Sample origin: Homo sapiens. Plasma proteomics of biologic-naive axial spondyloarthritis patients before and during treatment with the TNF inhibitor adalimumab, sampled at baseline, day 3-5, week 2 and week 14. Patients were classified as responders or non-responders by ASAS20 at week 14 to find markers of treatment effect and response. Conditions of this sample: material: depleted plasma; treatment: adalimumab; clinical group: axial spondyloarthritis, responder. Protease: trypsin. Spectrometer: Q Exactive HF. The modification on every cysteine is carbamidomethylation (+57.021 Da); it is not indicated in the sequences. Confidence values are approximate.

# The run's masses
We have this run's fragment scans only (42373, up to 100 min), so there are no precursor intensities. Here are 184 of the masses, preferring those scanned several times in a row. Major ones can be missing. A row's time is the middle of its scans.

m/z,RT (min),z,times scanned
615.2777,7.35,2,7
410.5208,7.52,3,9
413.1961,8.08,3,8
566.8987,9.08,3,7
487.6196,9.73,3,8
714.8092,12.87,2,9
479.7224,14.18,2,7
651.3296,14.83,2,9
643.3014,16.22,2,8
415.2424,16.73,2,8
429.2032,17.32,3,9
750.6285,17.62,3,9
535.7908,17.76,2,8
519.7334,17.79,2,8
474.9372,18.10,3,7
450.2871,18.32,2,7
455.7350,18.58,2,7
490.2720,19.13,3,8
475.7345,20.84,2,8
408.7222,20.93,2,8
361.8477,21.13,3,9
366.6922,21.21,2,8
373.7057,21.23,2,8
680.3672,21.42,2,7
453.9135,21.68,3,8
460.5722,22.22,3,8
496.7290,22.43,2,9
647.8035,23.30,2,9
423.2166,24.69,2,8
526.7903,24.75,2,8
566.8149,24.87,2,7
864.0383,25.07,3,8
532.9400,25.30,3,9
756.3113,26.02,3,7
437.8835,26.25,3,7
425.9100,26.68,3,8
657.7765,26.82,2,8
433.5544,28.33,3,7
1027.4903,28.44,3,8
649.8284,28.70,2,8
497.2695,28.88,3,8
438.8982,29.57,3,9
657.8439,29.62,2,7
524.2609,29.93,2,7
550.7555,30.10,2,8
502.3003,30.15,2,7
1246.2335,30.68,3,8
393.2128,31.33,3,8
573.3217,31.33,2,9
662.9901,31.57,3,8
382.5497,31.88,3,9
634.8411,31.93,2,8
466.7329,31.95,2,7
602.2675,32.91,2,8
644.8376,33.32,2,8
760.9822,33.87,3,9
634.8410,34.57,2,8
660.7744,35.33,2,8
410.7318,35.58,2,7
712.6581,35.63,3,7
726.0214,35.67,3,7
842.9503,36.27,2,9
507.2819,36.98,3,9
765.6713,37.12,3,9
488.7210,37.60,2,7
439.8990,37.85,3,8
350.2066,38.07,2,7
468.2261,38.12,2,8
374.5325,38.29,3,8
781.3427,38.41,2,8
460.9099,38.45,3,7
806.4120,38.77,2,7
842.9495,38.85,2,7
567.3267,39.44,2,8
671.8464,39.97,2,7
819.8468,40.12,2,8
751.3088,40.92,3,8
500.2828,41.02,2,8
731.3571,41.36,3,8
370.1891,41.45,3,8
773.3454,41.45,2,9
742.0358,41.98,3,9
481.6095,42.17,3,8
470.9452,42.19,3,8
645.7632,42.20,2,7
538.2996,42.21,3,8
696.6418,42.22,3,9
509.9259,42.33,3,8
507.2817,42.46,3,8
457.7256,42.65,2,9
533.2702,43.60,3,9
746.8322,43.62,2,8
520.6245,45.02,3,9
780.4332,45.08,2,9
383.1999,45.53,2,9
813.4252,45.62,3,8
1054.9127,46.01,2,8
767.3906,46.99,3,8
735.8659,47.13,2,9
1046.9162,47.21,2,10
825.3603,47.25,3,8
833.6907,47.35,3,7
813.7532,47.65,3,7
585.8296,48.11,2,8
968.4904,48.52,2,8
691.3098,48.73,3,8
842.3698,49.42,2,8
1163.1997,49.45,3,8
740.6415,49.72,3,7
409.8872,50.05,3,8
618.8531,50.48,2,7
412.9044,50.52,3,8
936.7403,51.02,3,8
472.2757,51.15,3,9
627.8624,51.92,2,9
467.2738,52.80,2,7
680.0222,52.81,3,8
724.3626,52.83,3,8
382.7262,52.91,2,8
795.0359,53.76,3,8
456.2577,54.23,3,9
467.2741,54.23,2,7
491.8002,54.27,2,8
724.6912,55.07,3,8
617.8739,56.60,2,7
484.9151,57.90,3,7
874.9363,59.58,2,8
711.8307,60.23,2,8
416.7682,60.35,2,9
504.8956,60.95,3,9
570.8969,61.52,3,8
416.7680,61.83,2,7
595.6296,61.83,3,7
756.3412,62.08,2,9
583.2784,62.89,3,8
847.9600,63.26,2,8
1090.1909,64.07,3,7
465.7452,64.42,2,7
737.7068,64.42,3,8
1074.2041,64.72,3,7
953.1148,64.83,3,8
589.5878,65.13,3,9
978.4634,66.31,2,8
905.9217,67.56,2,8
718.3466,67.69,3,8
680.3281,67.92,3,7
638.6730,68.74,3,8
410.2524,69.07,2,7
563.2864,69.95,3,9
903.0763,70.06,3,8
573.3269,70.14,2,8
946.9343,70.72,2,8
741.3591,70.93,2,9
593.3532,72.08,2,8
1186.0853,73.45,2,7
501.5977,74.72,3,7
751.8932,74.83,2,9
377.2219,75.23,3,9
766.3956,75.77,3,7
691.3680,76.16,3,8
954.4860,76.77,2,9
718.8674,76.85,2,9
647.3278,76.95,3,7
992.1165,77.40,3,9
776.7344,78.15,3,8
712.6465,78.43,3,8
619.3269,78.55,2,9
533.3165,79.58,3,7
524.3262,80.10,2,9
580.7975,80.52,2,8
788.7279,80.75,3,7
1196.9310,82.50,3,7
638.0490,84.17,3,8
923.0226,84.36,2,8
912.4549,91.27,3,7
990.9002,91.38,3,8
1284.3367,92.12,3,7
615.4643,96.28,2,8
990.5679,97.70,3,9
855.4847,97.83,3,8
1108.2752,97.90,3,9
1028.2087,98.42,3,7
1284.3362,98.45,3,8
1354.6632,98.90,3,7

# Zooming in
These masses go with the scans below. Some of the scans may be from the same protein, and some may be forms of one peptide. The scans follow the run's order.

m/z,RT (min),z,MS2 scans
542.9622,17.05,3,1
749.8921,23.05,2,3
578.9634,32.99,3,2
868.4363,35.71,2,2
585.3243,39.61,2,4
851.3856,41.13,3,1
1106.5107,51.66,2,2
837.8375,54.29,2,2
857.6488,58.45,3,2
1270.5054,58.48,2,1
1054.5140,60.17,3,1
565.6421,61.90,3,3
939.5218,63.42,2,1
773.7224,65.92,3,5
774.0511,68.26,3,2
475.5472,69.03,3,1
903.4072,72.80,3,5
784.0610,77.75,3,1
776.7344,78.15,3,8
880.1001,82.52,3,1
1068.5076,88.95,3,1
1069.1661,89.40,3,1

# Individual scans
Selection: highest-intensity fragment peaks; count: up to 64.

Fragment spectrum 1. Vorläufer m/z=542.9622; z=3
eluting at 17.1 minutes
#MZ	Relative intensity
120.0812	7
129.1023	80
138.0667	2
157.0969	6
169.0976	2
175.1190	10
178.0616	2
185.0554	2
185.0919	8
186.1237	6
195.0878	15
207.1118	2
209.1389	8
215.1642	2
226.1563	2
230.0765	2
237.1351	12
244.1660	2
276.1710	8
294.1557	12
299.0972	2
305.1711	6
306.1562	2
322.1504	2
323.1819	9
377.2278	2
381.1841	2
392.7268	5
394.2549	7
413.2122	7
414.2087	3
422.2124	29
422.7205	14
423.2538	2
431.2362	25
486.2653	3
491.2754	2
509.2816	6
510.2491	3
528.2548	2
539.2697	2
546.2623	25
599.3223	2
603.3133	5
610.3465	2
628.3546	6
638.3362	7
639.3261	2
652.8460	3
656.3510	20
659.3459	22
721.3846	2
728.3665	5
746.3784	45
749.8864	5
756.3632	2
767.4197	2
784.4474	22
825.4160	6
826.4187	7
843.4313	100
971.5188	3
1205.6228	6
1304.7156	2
Top candidate: KGHVSFKPSLDQQR 99%
Source protein: Inter-alpha-trypsin inhibitor heavy chain H3 (ITIH3, Q06033)
Peaks accounted for: [(843.4313, "y7"), (746.3784, "y6"), (546.2623, "y4"), (431.2362, "y3"), (659.3459, "y5"), (784.4474, "b7"), (656.3510, "b6"), (195.0878, "GH internal"), (294.1557, "GHV internal"), (237.1351, "HV internal"), (175.1190, "y1"), (323.1819, "b3"), (209.1389, "HV-CO internal"), (276.1710, "FK internal"), (185.0919, "PS internal"), (120.0812, "immonium F"), (413.2122, "y7-H2O^2"), (638.3362, "b6-H2O"), (1205.6228, "y10"), (628.3546, "a6"), (305.1711, "b3-H2O"), (509.2816, "b5"), (825.4160, "y7-H2O"), (157.0969, "PS-CO internal"), (186.1237, "b2"), (603.3133, "y10^2"), (728.3665, "y6-H2O"), (392.7268, "b7^2"), (749.8864, "y13^2"), (652.8460, "y11^2"), (486.2653, "y8^2"), (414.2087, "y3-NH3"), (971.5188, "y8"), (639.3261, "b6-NH3"), (721.3846, "y12^2"), (169.0976, "b2-NH3"), (491.2754, "b5-H2O"), (306.1562, "b3-NH3"), (528.2548, "y4-H2O"), (226.1563, "KP internal"), (767.4197, "b7-NH3")]

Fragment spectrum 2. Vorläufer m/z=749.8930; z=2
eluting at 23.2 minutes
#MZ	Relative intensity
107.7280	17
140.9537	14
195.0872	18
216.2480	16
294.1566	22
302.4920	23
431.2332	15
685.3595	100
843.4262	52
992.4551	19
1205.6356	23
Compared with scan 1, this peptide measures about 128.09 Da lighter. The peaks in common include scan 1's y3, y7 and y10. Shifted by that mass: scan 1's b3 to 195.0872 (b2 here).
Top candidate: GHVSFKPSLDQQR 90%
Source protein: Inter-alpha-trypsin inhibitor heavy chain H3 (ITIH3, Q06033)
Peaks accounted for: [(843.4262, "y7"), (1205.6356, "y10"), (294.1566, "b3"), (195.0872, "b2"), (431.2332, "y3")]

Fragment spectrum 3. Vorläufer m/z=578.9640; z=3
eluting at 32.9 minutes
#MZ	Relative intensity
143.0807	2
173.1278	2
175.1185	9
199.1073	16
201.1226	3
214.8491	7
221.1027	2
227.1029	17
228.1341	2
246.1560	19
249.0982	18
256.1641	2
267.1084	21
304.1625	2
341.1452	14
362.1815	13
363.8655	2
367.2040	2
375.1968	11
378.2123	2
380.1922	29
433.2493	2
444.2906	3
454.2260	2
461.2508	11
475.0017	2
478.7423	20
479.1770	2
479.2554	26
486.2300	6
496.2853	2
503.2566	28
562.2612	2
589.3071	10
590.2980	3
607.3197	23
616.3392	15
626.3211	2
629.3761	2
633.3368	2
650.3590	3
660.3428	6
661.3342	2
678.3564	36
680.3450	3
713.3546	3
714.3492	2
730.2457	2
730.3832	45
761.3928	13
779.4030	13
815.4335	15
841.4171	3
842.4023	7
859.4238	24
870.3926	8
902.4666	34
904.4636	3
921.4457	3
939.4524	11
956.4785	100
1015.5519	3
Top candidate: EHLVQATPENLQEAR 99%
Source protein: Inter-alpha-trypsin inhibitor heavy chain H3 (ITIH3, Q06033)
Peaks accounted for: [(956.4785, "y8"), (730.3832, "y6"), (678.3564, "b6"), (380.1922, "b3"), (503.2566, "y4"), (479.2554, "b4"), (859.4238, "y7"), (607.3197, "b5"), (267.1084, "b2"), (478.7423, "y8^2"), (246.1560, "y2"), (249.0982, "b2-H2O"), (227.1029, "PE internal"), (199.1073, "TP internal"), (616.3392, "y5"), (341.1452, "PEN internal"), (761.3928, "b7-H2O"), (779.4030, "b7"), (362.1815, "b3-H2O"), (461.2508, "b4-H2O"), (375.1968, "y3"), (939.4524, "y8-NH3"), (589.3071, "b5-H2O"), (175.1185, "y1"), (842.4023, "y7-NH3"), (660.3428, "b6-H2O"), (486.2300, "y4-NH3"), (841.4171, "y7-H2O"), (713.3546, "y6-NH3"), (590.2980, "b5-NH3"), (650.3590, "a6"), (661.3342, "b6-NH3"), (304.1625, "b5^2"), (454.2260, "PENL internal"), (228.1341, "VQ internal")]
Further peaks fit a co-eluting peptide: AAISGENAGLVR [z=2] - b2 143.0807, b3 256.1641, y4 444.2906, y6 629.3761, y8 815.4335, y9 902.4666, y10 1015.5519

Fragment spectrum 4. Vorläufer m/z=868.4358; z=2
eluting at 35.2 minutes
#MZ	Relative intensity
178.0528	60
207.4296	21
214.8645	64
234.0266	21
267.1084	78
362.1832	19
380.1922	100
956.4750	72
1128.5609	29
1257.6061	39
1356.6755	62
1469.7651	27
Against scan 3, this peptide measures about 0.99 Da heavier. Recurring here: that scan's b2, b3 and y8.
Top candidate: EHLVQ(+0.98)ATPENLQEAR 90%
Source protein: Inter-alpha-trypsin inhibitor heavy chain H3 (ITIH3, Q06033)
Peaks accounted for: [(380.1922, "b3"), (267.1084, "b2"), (956.4750, "y8"), (1356.6755, "y12"), (1257.6061, "y11"), (1128.5609, "y10"), (1469.7651, "y13"), (362.1832, "b3-H2O")]

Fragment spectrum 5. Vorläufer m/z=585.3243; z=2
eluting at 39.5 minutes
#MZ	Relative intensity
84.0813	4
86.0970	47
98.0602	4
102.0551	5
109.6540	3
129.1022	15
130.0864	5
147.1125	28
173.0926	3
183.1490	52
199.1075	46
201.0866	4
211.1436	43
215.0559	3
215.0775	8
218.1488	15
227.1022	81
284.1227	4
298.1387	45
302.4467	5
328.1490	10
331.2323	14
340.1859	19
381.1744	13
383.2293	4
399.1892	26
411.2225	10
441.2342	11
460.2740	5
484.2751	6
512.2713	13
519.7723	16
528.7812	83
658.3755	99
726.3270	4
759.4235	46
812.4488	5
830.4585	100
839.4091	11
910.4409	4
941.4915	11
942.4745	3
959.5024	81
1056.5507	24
Top candidate: unknown

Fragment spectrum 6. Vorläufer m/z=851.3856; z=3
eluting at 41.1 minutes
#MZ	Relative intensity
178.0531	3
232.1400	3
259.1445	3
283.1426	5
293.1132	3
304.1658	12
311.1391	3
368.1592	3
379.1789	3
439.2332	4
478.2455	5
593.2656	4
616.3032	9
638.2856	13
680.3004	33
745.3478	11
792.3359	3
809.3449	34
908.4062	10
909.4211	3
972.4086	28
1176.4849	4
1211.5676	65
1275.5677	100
Top candidate: no confident match

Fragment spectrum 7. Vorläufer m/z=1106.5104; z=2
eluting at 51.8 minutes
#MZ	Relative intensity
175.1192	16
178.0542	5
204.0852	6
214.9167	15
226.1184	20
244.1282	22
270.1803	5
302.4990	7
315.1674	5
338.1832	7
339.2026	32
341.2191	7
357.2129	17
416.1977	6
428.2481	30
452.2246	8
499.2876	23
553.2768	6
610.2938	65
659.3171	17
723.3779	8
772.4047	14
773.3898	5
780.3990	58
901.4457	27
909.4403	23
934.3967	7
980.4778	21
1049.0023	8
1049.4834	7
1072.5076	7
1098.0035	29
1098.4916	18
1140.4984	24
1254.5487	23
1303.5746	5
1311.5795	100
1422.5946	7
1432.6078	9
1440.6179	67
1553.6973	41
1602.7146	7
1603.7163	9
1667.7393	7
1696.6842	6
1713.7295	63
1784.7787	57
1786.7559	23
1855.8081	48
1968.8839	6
Top candidate: DKLAACLEGNCAEGLGTNYR 99%
Source protein: Prothrombin (F2, P00734)
Peaks accounted for: [(1311.5795, "y12"), (1440.6179, "y13"), (610.2938, "y5"), (1713.7295, "y15"), (780.3990, "y7"), (1784.7787, "y16"), (1855.8081, "y17"), (1553.6973, "y14"), (339.2026, "b3-H2O"), (428.2481, "b4"), (1098.0035, "parent-NH3^2"), (901.4457, "b8"), (1140.4984, "y10"), (499.2876, "b5"), (1254.5487, "y11"), (909.4403, "y8"), (244.1282, "b2"), (980.4778, "y9"), (226.1184, "b2-H2O"), (357.2129, "b3"), (659.3171, "b6"), (175.1192, "y1"), (772.4047, "b7"), (1603.7163, "b15 iso1"), (1432.6078, "b13"), (723.3779, "y6"), (1049.0023, "y19^2"), (452.2246, "y3"), (1072.5076, "b10"), (338.1832, "y2"), (1602.7146, "b15"), (1422.5946, "y13-H2O"), (1696.6842, "y15-NH3"), (416.1977, "LAAC internal"), (553.2768, "y4"), (1968.8839, "y18"), (1303.5746, "b12")]

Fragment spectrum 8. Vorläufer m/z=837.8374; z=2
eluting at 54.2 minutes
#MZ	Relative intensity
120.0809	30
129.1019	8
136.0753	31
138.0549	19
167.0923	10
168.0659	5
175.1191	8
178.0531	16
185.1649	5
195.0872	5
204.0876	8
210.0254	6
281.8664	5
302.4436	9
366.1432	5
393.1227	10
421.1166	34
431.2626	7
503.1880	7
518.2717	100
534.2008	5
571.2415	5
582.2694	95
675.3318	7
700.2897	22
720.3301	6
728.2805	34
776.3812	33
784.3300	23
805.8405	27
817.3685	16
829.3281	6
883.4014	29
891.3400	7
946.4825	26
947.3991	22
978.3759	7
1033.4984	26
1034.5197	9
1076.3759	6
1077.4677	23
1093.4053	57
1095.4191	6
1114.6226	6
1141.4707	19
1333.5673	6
Top candidate: CN(-17.03)YLGHYSDPM(+15.99)YR 70%
Source protein: Thrombospondin-1 (THBS1, P07996), if the peptide is right
Peaks accounted for: [(518.2717, "y4-CH4SO"), (582.2694, "y4"), (1093.4053, "b9"), (728.2805, "b6"), (421.1166, "b3"), (136.0753, "immonium Y"), (805.8405, "parent-CH4SO^2"), (784.3300, "y6"), (1077.4677, "y9-CH4SO"), (947.3991, "y7"), (700.2897, "a6"), (1141.4707, "y9"), (167.0923, "GH-CO internal"), (393.1227, "a3"), (175.1191, "y1"), (978.3759, "b8"), (891.3400, "b7"), (503.1880, "HYSD internal"), (720.3301, "y6-CH4SO"), (829.3281, "parent-NH3^2"), (1076.3759, "b9-NH3"), (195.0872, "GH internal"), (571.2415, "y9^2"), (534.2008, "b4")]

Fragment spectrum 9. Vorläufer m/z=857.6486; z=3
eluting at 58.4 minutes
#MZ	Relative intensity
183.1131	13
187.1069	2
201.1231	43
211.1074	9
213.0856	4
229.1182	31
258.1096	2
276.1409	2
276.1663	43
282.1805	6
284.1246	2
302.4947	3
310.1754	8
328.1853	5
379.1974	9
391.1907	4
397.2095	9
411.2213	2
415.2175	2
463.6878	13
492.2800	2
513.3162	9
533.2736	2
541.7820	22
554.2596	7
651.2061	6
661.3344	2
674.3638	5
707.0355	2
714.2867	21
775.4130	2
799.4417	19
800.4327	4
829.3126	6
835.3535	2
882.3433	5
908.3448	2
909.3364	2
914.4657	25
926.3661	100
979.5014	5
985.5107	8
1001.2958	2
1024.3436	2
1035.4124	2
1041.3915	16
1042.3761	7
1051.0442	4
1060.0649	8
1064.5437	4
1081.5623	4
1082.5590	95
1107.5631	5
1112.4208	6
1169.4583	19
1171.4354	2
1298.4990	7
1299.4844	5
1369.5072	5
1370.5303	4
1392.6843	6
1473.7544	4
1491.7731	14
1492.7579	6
Top candidate: EVVSLTEACCAEGADPDCYDTR with an iron(III) ion in place of three protons (+52.911 Da) (unlocalised) 90%
Source protein: Vitamin D-binding protein (GC, P02774)
Peaks accounted for: [(926.3661, "y7"), (201.1231, "a2"), (276.1663, "y2"), (229.1182, "b2"), (714.2867, "y5"), (1169.4583, "y10"), (1041.3915, "y8"), (463.6878, "y7^2"), (397.2095, "b4-H2O"), (211.1074, "b2-H2O"), (310.1754, "b3-H2O"), (1298.4990, "y11"), (554.2596, "y4"), (1042.3761, "b9"), (829.3126, "y6"), (1112.4208, "y9"), (651.2061, "PDCYD internal"), (328.1853, "b3"), (882.3433, "b8"), (1369.5072, "y12"), (391.1907, "y3"), (213.0856, "DP internal"), (415.2175, "b4"), (1024.3436, "b9-H2O"), (187.1069, "VS internal"), (258.1096, "AEG internal"), (908.3448, "y7-H2O"), (909.3364, "y7-NH3"), (284.1246, "ADP internal")]

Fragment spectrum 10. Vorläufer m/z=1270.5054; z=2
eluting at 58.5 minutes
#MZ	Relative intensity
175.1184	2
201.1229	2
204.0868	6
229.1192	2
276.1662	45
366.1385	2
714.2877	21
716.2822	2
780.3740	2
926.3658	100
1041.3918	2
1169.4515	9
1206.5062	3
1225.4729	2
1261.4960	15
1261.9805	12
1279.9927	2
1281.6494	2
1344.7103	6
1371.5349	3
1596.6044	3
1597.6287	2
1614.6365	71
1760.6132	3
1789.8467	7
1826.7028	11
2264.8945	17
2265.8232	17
Top candidate: EVVSLTEACCAEGADPDCYDTR, carrying a sodium ion in place of a proton (+21.982 Da) at an undetermined site 40%
Source protein: Vitamin D-binding protein (GC, P02774), if the peptide is right
Peaks accounted for: [(926.3658, "y7"), (1614.6365, "b15"), (276.1662, "y2"), (714.2877, "y5"), (1261.4960, "parent-H2O^2"), (1261.9805, "parent-NH3^2"), (1826.7028, "b17"), (1169.4515, "y10"), (1760.6132, "y15"), (175.1184, "y1"), (1041.3918, "y8"), (780.3740, "b7"), (201.1229, "a2"), (229.1192, "b2")]

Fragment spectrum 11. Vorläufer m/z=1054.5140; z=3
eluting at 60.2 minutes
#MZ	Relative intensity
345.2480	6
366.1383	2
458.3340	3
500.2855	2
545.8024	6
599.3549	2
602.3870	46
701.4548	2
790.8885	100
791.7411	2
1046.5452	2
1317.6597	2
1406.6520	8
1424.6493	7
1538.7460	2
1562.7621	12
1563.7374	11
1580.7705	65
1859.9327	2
Top candidate: no peptide assigned

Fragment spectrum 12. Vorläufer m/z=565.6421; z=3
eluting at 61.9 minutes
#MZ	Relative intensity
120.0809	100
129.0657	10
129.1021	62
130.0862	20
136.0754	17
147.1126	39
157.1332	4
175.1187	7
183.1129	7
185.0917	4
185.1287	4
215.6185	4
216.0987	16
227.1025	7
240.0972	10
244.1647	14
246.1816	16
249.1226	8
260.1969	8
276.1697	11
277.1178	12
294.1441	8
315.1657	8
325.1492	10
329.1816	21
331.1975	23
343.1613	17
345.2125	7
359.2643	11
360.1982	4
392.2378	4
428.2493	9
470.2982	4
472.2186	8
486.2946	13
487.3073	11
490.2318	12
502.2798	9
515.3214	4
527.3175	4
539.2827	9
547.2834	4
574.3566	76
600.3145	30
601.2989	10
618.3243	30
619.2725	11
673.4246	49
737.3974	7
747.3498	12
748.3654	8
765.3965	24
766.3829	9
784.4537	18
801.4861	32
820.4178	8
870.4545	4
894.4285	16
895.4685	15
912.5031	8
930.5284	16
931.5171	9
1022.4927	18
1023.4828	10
Top candidate: KFPSGTFEQVSQLVK 99%
Source protein: Vitamin D-binding protein (GC, P02774)
Peaks accounted for: [(120.0809, "immonium F"), (574.3566, "y5"), (129.1021, "y1-H2O"), (673.4246, "y6"), (147.1126, "y1"), (801.4861, "y7"), (600.3145, "b6-H2O"), (618.3243, "b6"), (765.3965, "b7"), (329.1816, "SQL internal"), (130.0862, "y1-NH3"), (784.4537, "y7-NH3"), (1022.4927, "b9"), (343.1613, "PSGT internal"), (216.0987, "SQ internal"), (894.4285, "b8"), (930.5284, "y8"), (246.1816, "y2"), (244.1647, "y4^2"), (277.1178, "FE internal"), (490.2318, "PSGTF internal"), (276.1697, "b2"), (619.2725, "PSGTFE internal"), (359.2643, "y3"), (601.2989, "b6-NH3"), (766.3829, "b14-NH3^2"), (428.2493, "VSQL internal"), (315.1657, "QVS internal"), (912.5031, "y8-H2O"), (748.3654, "b7-NH3"), (249.1226, "TF internal"), (737.3974, "a7"), (185.0917, "PS internal"), (470.2982, "y4-NH3"), (392.2378, "y7-H2O^2")]

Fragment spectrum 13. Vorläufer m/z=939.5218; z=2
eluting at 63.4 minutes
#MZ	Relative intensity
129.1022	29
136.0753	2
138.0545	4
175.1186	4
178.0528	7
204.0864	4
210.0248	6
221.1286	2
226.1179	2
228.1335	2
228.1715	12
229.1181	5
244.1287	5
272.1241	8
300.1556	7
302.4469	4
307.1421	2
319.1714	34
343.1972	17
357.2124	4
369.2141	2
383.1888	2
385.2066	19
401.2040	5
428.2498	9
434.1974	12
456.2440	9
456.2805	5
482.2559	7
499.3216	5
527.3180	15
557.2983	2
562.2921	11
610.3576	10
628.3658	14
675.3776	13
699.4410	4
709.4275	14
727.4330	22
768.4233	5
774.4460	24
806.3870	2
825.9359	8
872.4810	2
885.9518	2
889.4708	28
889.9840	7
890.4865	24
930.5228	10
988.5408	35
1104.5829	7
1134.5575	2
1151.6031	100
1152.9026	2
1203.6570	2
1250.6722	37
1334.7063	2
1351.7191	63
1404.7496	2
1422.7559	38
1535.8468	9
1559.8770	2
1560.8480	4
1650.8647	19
Top candidate: VKDLATVYVDVLKDSGR 99%
Source protein: Apolipoprotein A-I (APOA1, P02647)
Peaks accounted for: [(1151.6031, "y10"), (1351.7191, "y12"), (1422.7559, "y13"), (1250.6722, "y11"), (988.5408, "y9"), (319.1714, "y3"), (889.4708, "y8"), (774.4460, "y7"), (727.4330, "b7"), (1650.8647, "y15"), (343.1972, "b3"), (527.3180, "b5"), (628.3658, "b6"), (709.4275, "b7-H2O"), (675.3776, "y6"), (228.1715, "b2"), (434.1974, "y4"), (562.2921, "y5"), (610.3576, "b6-H2O"), (1535.8468, "y14"), (428.2498, "KDLA internal"), (825.9359, "y15^2"), (1104.5829, "b10"), (889.9840, "y16^2"), (300.1556, "DLA internal"), (401.2040, "DLAT internal"), (499.3216, "a5"), (456.2805, "b4"), (229.1181, "DL internal"), (768.4233, "y14^2"), (244.1287, "KD internal"), (175.1186, "y1"), (699.4410, "a7"), (357.2124, "KDL internal"), (136.0753, "immonium Y"), (872.4810, "b8-H2O"), (1559.8770, "b14"), (1404.7496, "y13-H2O"), (1203.6570, "b11")]

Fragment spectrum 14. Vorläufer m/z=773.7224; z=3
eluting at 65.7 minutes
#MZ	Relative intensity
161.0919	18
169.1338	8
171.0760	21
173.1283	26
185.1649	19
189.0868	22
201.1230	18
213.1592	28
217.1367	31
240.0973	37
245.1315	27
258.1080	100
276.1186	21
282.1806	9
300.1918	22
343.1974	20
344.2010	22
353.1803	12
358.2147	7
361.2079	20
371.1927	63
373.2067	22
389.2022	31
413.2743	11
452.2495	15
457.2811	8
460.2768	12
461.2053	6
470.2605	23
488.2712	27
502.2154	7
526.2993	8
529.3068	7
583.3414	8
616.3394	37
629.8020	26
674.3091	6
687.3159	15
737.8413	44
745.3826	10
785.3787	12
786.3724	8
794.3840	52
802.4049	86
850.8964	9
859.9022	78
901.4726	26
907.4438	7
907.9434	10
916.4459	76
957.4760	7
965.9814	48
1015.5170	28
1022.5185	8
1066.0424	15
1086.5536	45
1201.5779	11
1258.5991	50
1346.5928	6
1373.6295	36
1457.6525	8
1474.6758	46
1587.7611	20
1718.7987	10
Top candidate: STSIVIMLTDGDANVGESRPEK 99%
Source protein: Inter-alpha-trypsin inhibitor heavy chain H3 (ITIH3, Q06033)
Peaks accounted for: [(258.1080, "b3-H2O"), (802.4049, "y7"), (859.9022, "y16^2"), (916.4459, "y17^2"), (371.1927, "b4-H2O"), (794.3840, "y15^2"), (1258.5991, "y12"), (965.9814, "y18^2"), (1474.6758, "y14"), (1086.5536, "y10"), (737.8413, "y14^2"), (616.3394, "y5"), (1373.6295, "y13"), (389.2022, "b4"), (217.1367, "IM-CO internal"), (1015.5170, "y9"), (213.1592, "IV internal"), (245.1315, "IM internal"), (488.2712, "b5"), (901.4726, "y8"), (173.1283, "SI-CO internal"), (629.8020, "y12^2"), (470.2605, "b5-H2O"), (373.2067, "y3"), (300.1918, "SIV internal"), (189.0868, "b2"), (344.2010, "VIM internal"), (171.0760, "b2-H2O"), (276.1186, "b3"), (361.2079, "a4"), (1587.7611, "y15"), (185.1649, "IV-CO internal"), (201.1230, "SI internal"), (161.0919, "a2"), (1066.0424, "y20^2"), (687.3159, "y13^2"), (785.3787, "y7-NH3"), (460.2768, "a5"), (413.2743, "SIVI internal"), (1201.5779, "y11"), (745.3826, "y6"), (907.9434, "y17-H2O^2 iso1"), (1718.7987, "y16"), (282.1806, "SIV-H2O internal"), (850.8964, "y16-H2O^2"), (583.3414, "b6-H2O"), (1457.6525, "y14-NH3"), (457.2811, "IVIM internal"), (529.3068, "y4"), (358.2147, "IML internal"), (907.4438, "y17-H2O^2"), (461.2053, "MLTD internal")]

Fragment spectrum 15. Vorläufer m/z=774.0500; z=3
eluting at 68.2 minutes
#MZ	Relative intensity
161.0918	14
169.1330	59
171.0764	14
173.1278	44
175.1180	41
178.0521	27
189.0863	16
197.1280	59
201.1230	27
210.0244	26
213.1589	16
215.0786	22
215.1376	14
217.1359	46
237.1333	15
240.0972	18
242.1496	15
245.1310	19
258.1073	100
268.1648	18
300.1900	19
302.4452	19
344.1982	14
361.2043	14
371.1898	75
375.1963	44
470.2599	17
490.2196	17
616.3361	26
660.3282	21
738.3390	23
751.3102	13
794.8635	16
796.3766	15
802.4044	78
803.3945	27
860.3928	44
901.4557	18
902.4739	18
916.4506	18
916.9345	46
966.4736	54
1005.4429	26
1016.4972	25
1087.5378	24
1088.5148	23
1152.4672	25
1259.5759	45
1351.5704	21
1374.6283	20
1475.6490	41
Compared with scan 14, this peptide measures about 0.98 Da heavier. Shared peaks include that scan's b2, y5 and y7. Moved by the same mass: that scan's y9 to 1016.4972, y10 to 1087.5378, y12 to 1259.5759, y13 to 1374.6283, y14 to 1475.6490.
Top candidate: STSIVIMLTDGDAN(+0.98)VGESRPEK 98%
Source protein: Inter-alpha-trypsin inhibitor heavy chain H3 (ITIH3, Q06033)
Peaks accounted for: [(258.1073, "b3-H2O"), (802.4044, "y7"), (371.1898, "b4-H2O"), (197.1280, "LT-H2O internal"), (966.4736, "y18^2"), (217.1359, "IM-CO internal"), (916.9345, "y17^2"), (1259.5759, "y12"), (860.3928, "y16^2"), (173.1278, "SI-CO internal"), (1475.6490, "y14"), (201.1230, "SI internal"), (616.3361, "y5"), (1016.4972, "y9"), (1087.5378, "y10"), (738.3390, "y14^2"), (1374.6283, "y13"), (245.1310, "IM internal"), (300.1900, "SIV internal"), (470.2599, "b5-H2O"), (189.0863, "b2"), (794.8635, "y15^2"), (213.1589, "IV internal"), (215.1376, "LT internal"), (161.0918, "a2"), (171.0764, "b2-H2O"), (344.1982, "VIM internal")]

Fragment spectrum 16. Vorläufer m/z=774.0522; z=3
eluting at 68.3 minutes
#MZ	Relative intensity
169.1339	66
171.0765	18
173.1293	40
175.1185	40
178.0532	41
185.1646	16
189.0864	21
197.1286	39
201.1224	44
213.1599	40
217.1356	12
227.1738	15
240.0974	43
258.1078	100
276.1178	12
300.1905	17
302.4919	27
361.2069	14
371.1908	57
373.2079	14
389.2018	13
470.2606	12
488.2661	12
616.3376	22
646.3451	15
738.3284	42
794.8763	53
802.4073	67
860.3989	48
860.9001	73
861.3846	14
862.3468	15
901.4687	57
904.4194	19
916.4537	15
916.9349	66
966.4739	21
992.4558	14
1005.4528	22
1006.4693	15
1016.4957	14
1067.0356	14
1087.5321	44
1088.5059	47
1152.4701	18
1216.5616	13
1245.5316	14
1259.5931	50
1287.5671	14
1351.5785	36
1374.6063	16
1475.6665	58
Same precursor as scan 15 and at about the same time. The peaks in common include scan 15's y12, y13, y14, y14^2, y15^2, y16^2, y17^2 and y18^2.
Top candidate: STSIVIMLTDGDAN(+0.98)VGESRPEK 99%
Source protein: Inter-alpha-trypsin inhibitor heavy chain H3 (ITIH3, Q06033)
Peaks accounted for: [(258.1078, "b3-H2O"), (860.9001, "y16^2 iso1"), (802.4073, "y7"), (916.9349, "y17^2"), (1475.6665, "y14"), (901.4687, "y8"), (371.1908, "b4-H2O"), (794.8763, "y15^2"), (1259.5931, "y12"), (860.3989, "y16^2"), (201.1224, "SI internal"), (1087.5321, "y10"), (738.3284, "y14^2"), (213.1599, "IV internal"), (173.1293, "SI-CO internal"), (616.3376, "y5"), (966.4739, "y18^2"), (189.0864, "b2"), (171.0765, "b2-H2O"), (300.1905, "SIV internal"), (1374.6063, "y13"), (185.1646, "IV-CO internal"), (1016.4957, "y9"), (361.2069, "a4"), (373.2079, "y3"), (389.2018, "b4"), (470.2606, "b5-H2O"), (276.1178, "b3"), (488.2661, "b5")]

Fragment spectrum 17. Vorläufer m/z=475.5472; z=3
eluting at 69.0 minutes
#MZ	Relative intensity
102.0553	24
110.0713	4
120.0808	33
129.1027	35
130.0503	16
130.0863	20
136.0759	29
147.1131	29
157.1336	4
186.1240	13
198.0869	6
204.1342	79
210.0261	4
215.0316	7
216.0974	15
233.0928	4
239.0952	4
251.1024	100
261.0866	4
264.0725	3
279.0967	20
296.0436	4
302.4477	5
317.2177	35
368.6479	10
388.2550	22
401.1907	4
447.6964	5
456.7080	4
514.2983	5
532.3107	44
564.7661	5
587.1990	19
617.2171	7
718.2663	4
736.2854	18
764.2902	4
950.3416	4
Top candidate: DYVSQFEGSALGK + an aluminium ion in place of three protons (+23.958 Da) (site open) 90%
Source protein: Apolipoprotein A-I (APOA1, P02647)
Peaks accounted for: [(204.1342, "y2"), (532.3107, "y6"), (129.1027, "y1-H2O"), (317.2177, "y3"), (120.0808, "immonium F"), (136.0759, "immonium Y"), (147.1131, "y1"), (102.0553, "immonium E"), (388.2550, "y4"), (130.0863, "y1-NH3"), (736.2854, "a6"), (216.0974, "SQ internal"), (186.1240, "y2-H2O"), (617.2171, "b5"), (198.0869, "SQ-H2O internal"), (514.2983, "y6-H2O"), (764.2902, "b6"), (950.3416, "b8")]

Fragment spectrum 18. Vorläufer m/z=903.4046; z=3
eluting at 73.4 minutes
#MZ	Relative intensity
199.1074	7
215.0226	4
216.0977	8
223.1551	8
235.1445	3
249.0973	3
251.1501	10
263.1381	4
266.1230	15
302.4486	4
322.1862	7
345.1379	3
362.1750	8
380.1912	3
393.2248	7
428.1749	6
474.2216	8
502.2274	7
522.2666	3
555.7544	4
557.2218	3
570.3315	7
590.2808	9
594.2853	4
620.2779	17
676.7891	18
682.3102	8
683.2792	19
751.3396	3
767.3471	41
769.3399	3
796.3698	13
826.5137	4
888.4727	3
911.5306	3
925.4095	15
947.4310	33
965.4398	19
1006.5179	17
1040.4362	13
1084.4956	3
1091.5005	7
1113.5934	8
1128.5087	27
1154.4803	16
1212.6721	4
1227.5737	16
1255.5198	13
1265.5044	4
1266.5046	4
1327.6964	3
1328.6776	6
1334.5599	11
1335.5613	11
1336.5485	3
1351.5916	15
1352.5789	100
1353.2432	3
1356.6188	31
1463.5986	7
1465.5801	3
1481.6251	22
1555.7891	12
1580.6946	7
Top candidate: not identified

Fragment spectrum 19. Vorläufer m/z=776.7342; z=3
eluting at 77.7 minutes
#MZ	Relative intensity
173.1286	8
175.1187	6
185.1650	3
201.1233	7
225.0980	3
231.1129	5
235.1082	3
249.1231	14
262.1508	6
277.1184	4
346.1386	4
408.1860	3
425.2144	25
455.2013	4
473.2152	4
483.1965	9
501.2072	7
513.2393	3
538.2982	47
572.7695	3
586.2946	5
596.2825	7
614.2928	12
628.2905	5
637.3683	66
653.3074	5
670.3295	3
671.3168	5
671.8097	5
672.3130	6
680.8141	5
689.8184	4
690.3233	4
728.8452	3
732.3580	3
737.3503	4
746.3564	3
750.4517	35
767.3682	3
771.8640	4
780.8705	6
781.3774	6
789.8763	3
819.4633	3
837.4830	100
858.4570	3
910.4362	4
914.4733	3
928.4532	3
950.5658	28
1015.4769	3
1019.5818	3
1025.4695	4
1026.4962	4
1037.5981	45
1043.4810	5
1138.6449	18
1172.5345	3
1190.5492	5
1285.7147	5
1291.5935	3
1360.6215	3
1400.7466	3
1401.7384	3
Top candidate: EFSHLGKEDFTSLSLVLYSR 99%
Source protein: Vitamin D-binding protein (GC, P02774)
Peaks accounted for: [(837.4830, "y7"), (637.3683, "y5"), (538.2982, "y4"), (1037.5981, "y9"), (750.4517, "y6"), (950.5658, "y8"), (425.2144, "y3"), (1138.6449, "y10"), (249.1231, "a2"), (614.2928, "b5"), (483.1965, "b4-H2O"), (173.1286, "SL-CO internal"), (596.2825, "b5-H2O"), (201.1233, "SL internal"), (501.2072, "b4"), (781.3774, "b14-H2O^2 iso1"), (262.1508, "y2"), (780.8705, "b14-H2O^2"), (175.1187, "y1"), (680.8141, "b12-H2O^2"), (653.3074, "b6-H2O"), (1043.4810, "b9"), (1190.5492, "b10"), (1285.7147, "y11"), (586.2946, "a5"), (671.3168, "b6"), (690.3233, "b12^2 iso1"), (1025.4695, "b9-H2O"), (473.2152, "a4"), (346.1386, "b3-H2O"), (910.4362, "b8-H2O"), (277.1184, "b2"), (689.8184, "b12^2"), (737.3503, "b13-H2O^2"), (225.0980, "SH internal"), (235.1082, "FS internal"), (408.1860, "y3-NH3"), (1291.5935, "b11"), (1019.5818, "y9-H2O"), (928.4532, "b8"), (789.8763, "b14^2"), (1172.5345, "b10-H2O"), (1360.6215, "b12-H2O"), (746.3564, "b13^2"), (1401.7384, "y12 iso1"), (1400.7466, "y12"), (513.2393, "b9-H2O^2")]

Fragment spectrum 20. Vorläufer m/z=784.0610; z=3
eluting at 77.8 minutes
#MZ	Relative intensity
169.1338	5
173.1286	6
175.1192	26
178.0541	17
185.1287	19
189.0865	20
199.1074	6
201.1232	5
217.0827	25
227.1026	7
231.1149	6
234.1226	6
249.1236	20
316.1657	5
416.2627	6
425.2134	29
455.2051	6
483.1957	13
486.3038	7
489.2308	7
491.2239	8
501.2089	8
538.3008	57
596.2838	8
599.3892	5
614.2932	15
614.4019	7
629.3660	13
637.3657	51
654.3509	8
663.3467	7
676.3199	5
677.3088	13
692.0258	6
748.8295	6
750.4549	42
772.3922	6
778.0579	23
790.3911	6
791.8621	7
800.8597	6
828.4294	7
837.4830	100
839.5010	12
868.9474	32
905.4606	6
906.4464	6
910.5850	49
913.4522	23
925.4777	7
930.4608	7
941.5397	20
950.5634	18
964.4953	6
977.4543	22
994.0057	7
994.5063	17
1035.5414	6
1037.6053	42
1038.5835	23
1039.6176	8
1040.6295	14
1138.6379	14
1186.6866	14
Compared with scan 19, this peptide measures about 21.98 Da heavier. The peaks in common include that scan's y3, y4, y5, y6, y7, y8, y9 and y10. Shifted by that mass, divided by the ion's charge: that scan's b14^2 to 800.8597.
Top candidate: EFSHLGKEDFTSLSLVLYSR, carrying a sodium ion in place of a proton (+21.982 Da) at an undetermined site 90%
Source protein: Vitamin D-binding protein (GC, P02774)
Peaks accounted for: [(837.4830, "y7"), (538.3008, "y4"), (637.3657, "y5"), (750.4549, "y6"), (1037.6053, "y9"), (868.9474, "y15^2"), (425.2134, "y3"), (175.1192, "y1"), (778.0579, "parent-H2O^3"), (189.0865, "TS internal"), (249.1236, "a2"), (950.5634, "y8"), (994.5063, "y17^2 iso1"), (614.2932, "b5"), (1138.6379, "y10"), (483.1957, "b4-H2O"), (596.2838, "b5-H2O"), (501.2089, "b4"), (994.0057, "y17^2"), (791.8621, "b14-H2O^2"), (925.4777, "y16^2"), (800.8597, "b14^2"), (173.1286, "SL-CO internal"), (692.0258, "y18^3"), (748.8295, "b13-NH3^2"), (201.1232, "SL internal")]

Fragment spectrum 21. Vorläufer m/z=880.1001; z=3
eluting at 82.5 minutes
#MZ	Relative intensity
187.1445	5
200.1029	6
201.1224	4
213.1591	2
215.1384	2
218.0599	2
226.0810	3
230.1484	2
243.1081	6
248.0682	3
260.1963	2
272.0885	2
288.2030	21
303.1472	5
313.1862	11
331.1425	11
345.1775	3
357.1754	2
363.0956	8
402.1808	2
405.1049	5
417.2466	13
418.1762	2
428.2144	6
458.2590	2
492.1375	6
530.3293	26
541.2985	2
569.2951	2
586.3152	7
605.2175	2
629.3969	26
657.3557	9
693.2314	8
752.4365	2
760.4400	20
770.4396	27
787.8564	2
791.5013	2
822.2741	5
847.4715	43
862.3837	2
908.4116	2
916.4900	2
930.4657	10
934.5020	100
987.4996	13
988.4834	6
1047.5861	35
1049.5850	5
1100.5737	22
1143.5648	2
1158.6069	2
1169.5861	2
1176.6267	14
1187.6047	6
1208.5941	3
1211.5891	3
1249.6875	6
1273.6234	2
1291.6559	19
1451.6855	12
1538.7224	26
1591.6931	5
Top candidate: TKDLQAICGISCDELSSMVLELR 99%
Source protein: Thrombospondin-1 (THBS1, P07996)
Peaks accounted for: [(934.5020, "y8"), (847.4715, "y7"), (1047.5861, "y9"), (770.4396, "b7"), (629.3969, "y5"), (1538.7224, "y13"), (530.3293, "y4"), (1100.5737, "b10"), (288.2030, "y2"), (760.4400, "y6"), (1291.6559, "y11"), (1176.6267, "y10"), (417.2466, "y3"), (987.4996, "b9"), (1451.6855, "y12"), (331.1425, "ICG internal"), (313.1862, "LQA internal"), (930.4657, "b8"), (657.3557, "b6"), (363.0956, "SCD internal"), (586.3152, "b5"), (200.1029, "QA internal"), (1187.6047, "b11"), (492.1375, "SCDE internal"), (428.2144, "DLQA internal"), (1591.6931, "b14"), (405.1049, "CDE internal"), (201.1224, "IS internal"), (248.0682, "SC internal"), (345.1775, "b3"), (569.2951, "b5-NH3"), (218.0599, "CG internal"), (458.2590, "b4"), (213.1591, "VL internal"), (1158.6069, "y10-H2O"), (1169.5861, "b11-H2O"), (418.1762, "CGIS internal"), (752.4365, "b7-H2O"), (916.4900, "y8-H2O"), (402.1808, "AICG internal"), (230.1484, "b2"), (357.1754, "DLQ internal")]

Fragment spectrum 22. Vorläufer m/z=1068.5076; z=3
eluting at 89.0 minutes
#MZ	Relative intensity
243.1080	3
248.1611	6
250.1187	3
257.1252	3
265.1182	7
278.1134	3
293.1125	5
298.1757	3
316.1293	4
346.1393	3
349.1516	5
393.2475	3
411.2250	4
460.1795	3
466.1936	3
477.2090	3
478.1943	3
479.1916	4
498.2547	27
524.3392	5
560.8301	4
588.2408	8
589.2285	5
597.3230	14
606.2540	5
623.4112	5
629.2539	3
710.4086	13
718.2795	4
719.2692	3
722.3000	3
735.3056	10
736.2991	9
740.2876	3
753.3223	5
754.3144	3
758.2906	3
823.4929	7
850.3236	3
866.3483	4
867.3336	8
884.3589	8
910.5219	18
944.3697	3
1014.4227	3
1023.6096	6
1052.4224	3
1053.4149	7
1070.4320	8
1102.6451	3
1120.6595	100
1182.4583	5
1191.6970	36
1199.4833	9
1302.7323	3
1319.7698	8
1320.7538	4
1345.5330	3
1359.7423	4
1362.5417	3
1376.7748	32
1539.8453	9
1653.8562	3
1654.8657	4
Top candidate: EYANQFMWEYSTNYGQAPLSLLVSYTK 99%
Source protein: Vitamin D-binding protein (GC, P02774)
Peaks accounted for: [(1120.6595, "y10"), (1191.6970, "y11"), (1376.7748, "y13"), (498.2547, "y4"), (910.5219, "y8"), (597.3230, "y5"), (710.4086, "y6"), (735.3056, "b6-H2O"), (736.2991, "b6-NH3"), (1199.4833, "b9"), (1539.8453, "y14"), (588.2408, "b5-H2O"), (867.3336, "b7-NH3"), (1319.7698, "y12"), (1070.4320, "b8"), (884.3589, "b7"), (265.1182, "a2"), (1053.4149, "b8-NH3"), (823.4929, "y7"), (1023.6096, "y9"), (248.1611, "y2"), (753.3223, "b6"), (1182.4583, "b9-NH3"), (589.2285, "b5-NH3"), (623.4112, "PLSLLV internal"), (293.1125, "b2"), (349.1516, "YAN internal"), (606.2540, "b5"), (316.1293, "WE internal"), (560.8301, "y10^2"), (479.1916, "WEY internal"), (866.3483, "b7-H2O"), (1359.7423, "y13-NH3"), (411.2250, "y3"), (1362.5417, "b10"), (278.1134, "NY internal"), (1102.6451, "y10-H2O"), (298.1757, "PLS internal"), (1302.7323, "y12-NH3"), (477.2090, "YANQ internal"), (243.1080, "NQ internal"), (346.1393, "b3-H2O"), (466.1936, "YSTN internal"), (478.1943, "b4"), (1345.5330, "b10-NH3"), (1052.4224, "b8-H2O"), (250.1187, "NY-CO internal"), (460.1795, "b4-H2O"), (257.1252, "GQA internal")]

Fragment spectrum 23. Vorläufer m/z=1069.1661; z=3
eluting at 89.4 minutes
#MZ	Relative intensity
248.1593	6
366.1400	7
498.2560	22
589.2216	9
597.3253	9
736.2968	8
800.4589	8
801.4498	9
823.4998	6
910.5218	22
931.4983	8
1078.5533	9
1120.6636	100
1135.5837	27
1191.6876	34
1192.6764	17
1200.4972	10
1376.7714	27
Top candidate: EYAN(+0.98)QFMWEYSTNYGQAPLSLLVSYTK isolated at M+1 65%; or EYANQ(+0.98)FMWEYSTNYGQAPLSLLVSYTK isolated at M+1 15%
Source protein: Vitamin D-binding protein (GC, P02774)
Peaks accounted for under the best match: [(1120.6636, "y10"), (1191.6876, "y11"), (1376.7714, "y13"), (498.2560, "y4"), (910.5218, "y8"), (597.3253, "y5"), (589.2216, "b5-H2O"), (736.2968, "b6-H2O"), (248.1593, "y2"), (823.4998, "y7")]

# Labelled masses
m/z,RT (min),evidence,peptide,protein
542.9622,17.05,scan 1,KGHVSFKPSLDQQR,ITIH3
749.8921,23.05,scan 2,GHVSFKPSLDQQR,ITIH3
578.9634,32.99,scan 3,EHLVQATPENLQEAR,ITIH3
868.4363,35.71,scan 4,EHLVQ(+0.98)ATPENLQEAR,ITIH3
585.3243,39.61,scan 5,unknown,-
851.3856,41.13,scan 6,unknown,-
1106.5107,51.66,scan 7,DKLAACLEGNCAEGLGTNYR,F2
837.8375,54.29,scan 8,CN(-17.03)YLGHYSDPM(+15.99)YR (uncertain),"THBS1, if the peptide is right"
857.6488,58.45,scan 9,EVVSLTEACCAEGADPDCYDTR + an iron(III) ion in place of three protons (+52.911 Da) (site open),GC
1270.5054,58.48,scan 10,"EVVSLTEACCAEGADPDCYDTR and a sodium ion in place of a proton (+21.982 Da), position not fixed by the fragments (only a guess)","GC, if the peptide is right"
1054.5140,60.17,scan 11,unknown,-
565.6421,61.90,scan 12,KFPSGTFEQVSQLVK,GC
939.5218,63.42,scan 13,VKDLATVYVDVLKDSGR,APOA1
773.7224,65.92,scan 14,STSIVIMLTDGDANVGESRPEK,ITIH3
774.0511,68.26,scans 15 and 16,STSIVIMLTDGDAN(+0.98)VGESRPEK,ITIH3
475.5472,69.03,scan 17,DYVSQFEGSALGK with an aluminium ion in place of three protons (+23.958 Da); the site is not settled,APOA1
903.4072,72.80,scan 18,unknown,-
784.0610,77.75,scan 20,"EFSHLGKEDFTSLSLVLYSR, carrying a sodium ion in place of a proton (+21.982 Da) at an undetermined site",GC
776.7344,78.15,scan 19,EFSHLGKEDFTSLSLVLYSR,GC
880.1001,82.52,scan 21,TKDLQAICGISCDELSSMVLELR,THBS1
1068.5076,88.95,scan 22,EYANQFMWEYSTNYGQAPLSLLVSYTK,GC
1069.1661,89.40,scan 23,EYAN(+0.98)QFMWEYSTNYGQAPLSLLVSYTK isolated at M+1 (uncertain),GC

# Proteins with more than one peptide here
- Scans 1, 2, 3, 4, 14, 15 and 16: 4 peptides of Inter-alpha-trypsin inhibitor heavy chain H3 (ITIH3, Q06033). These scans cover residues 221-234, 334-348 and 386-407 of its 890 residues.
- Scans 9, 12, 19, 20, 22 and 23: 4 peptides of Vitamin D-binding protein (GC, P02774). These scans cover residues 31-87 and 154-180 of its 474 residues. Scan 10 may belong here too.
- Scans 13 and 17: 2 peptides of Apolipoprotein A-I (APOA1, P02647). These scans cover residues 35-64 of its 267 residues.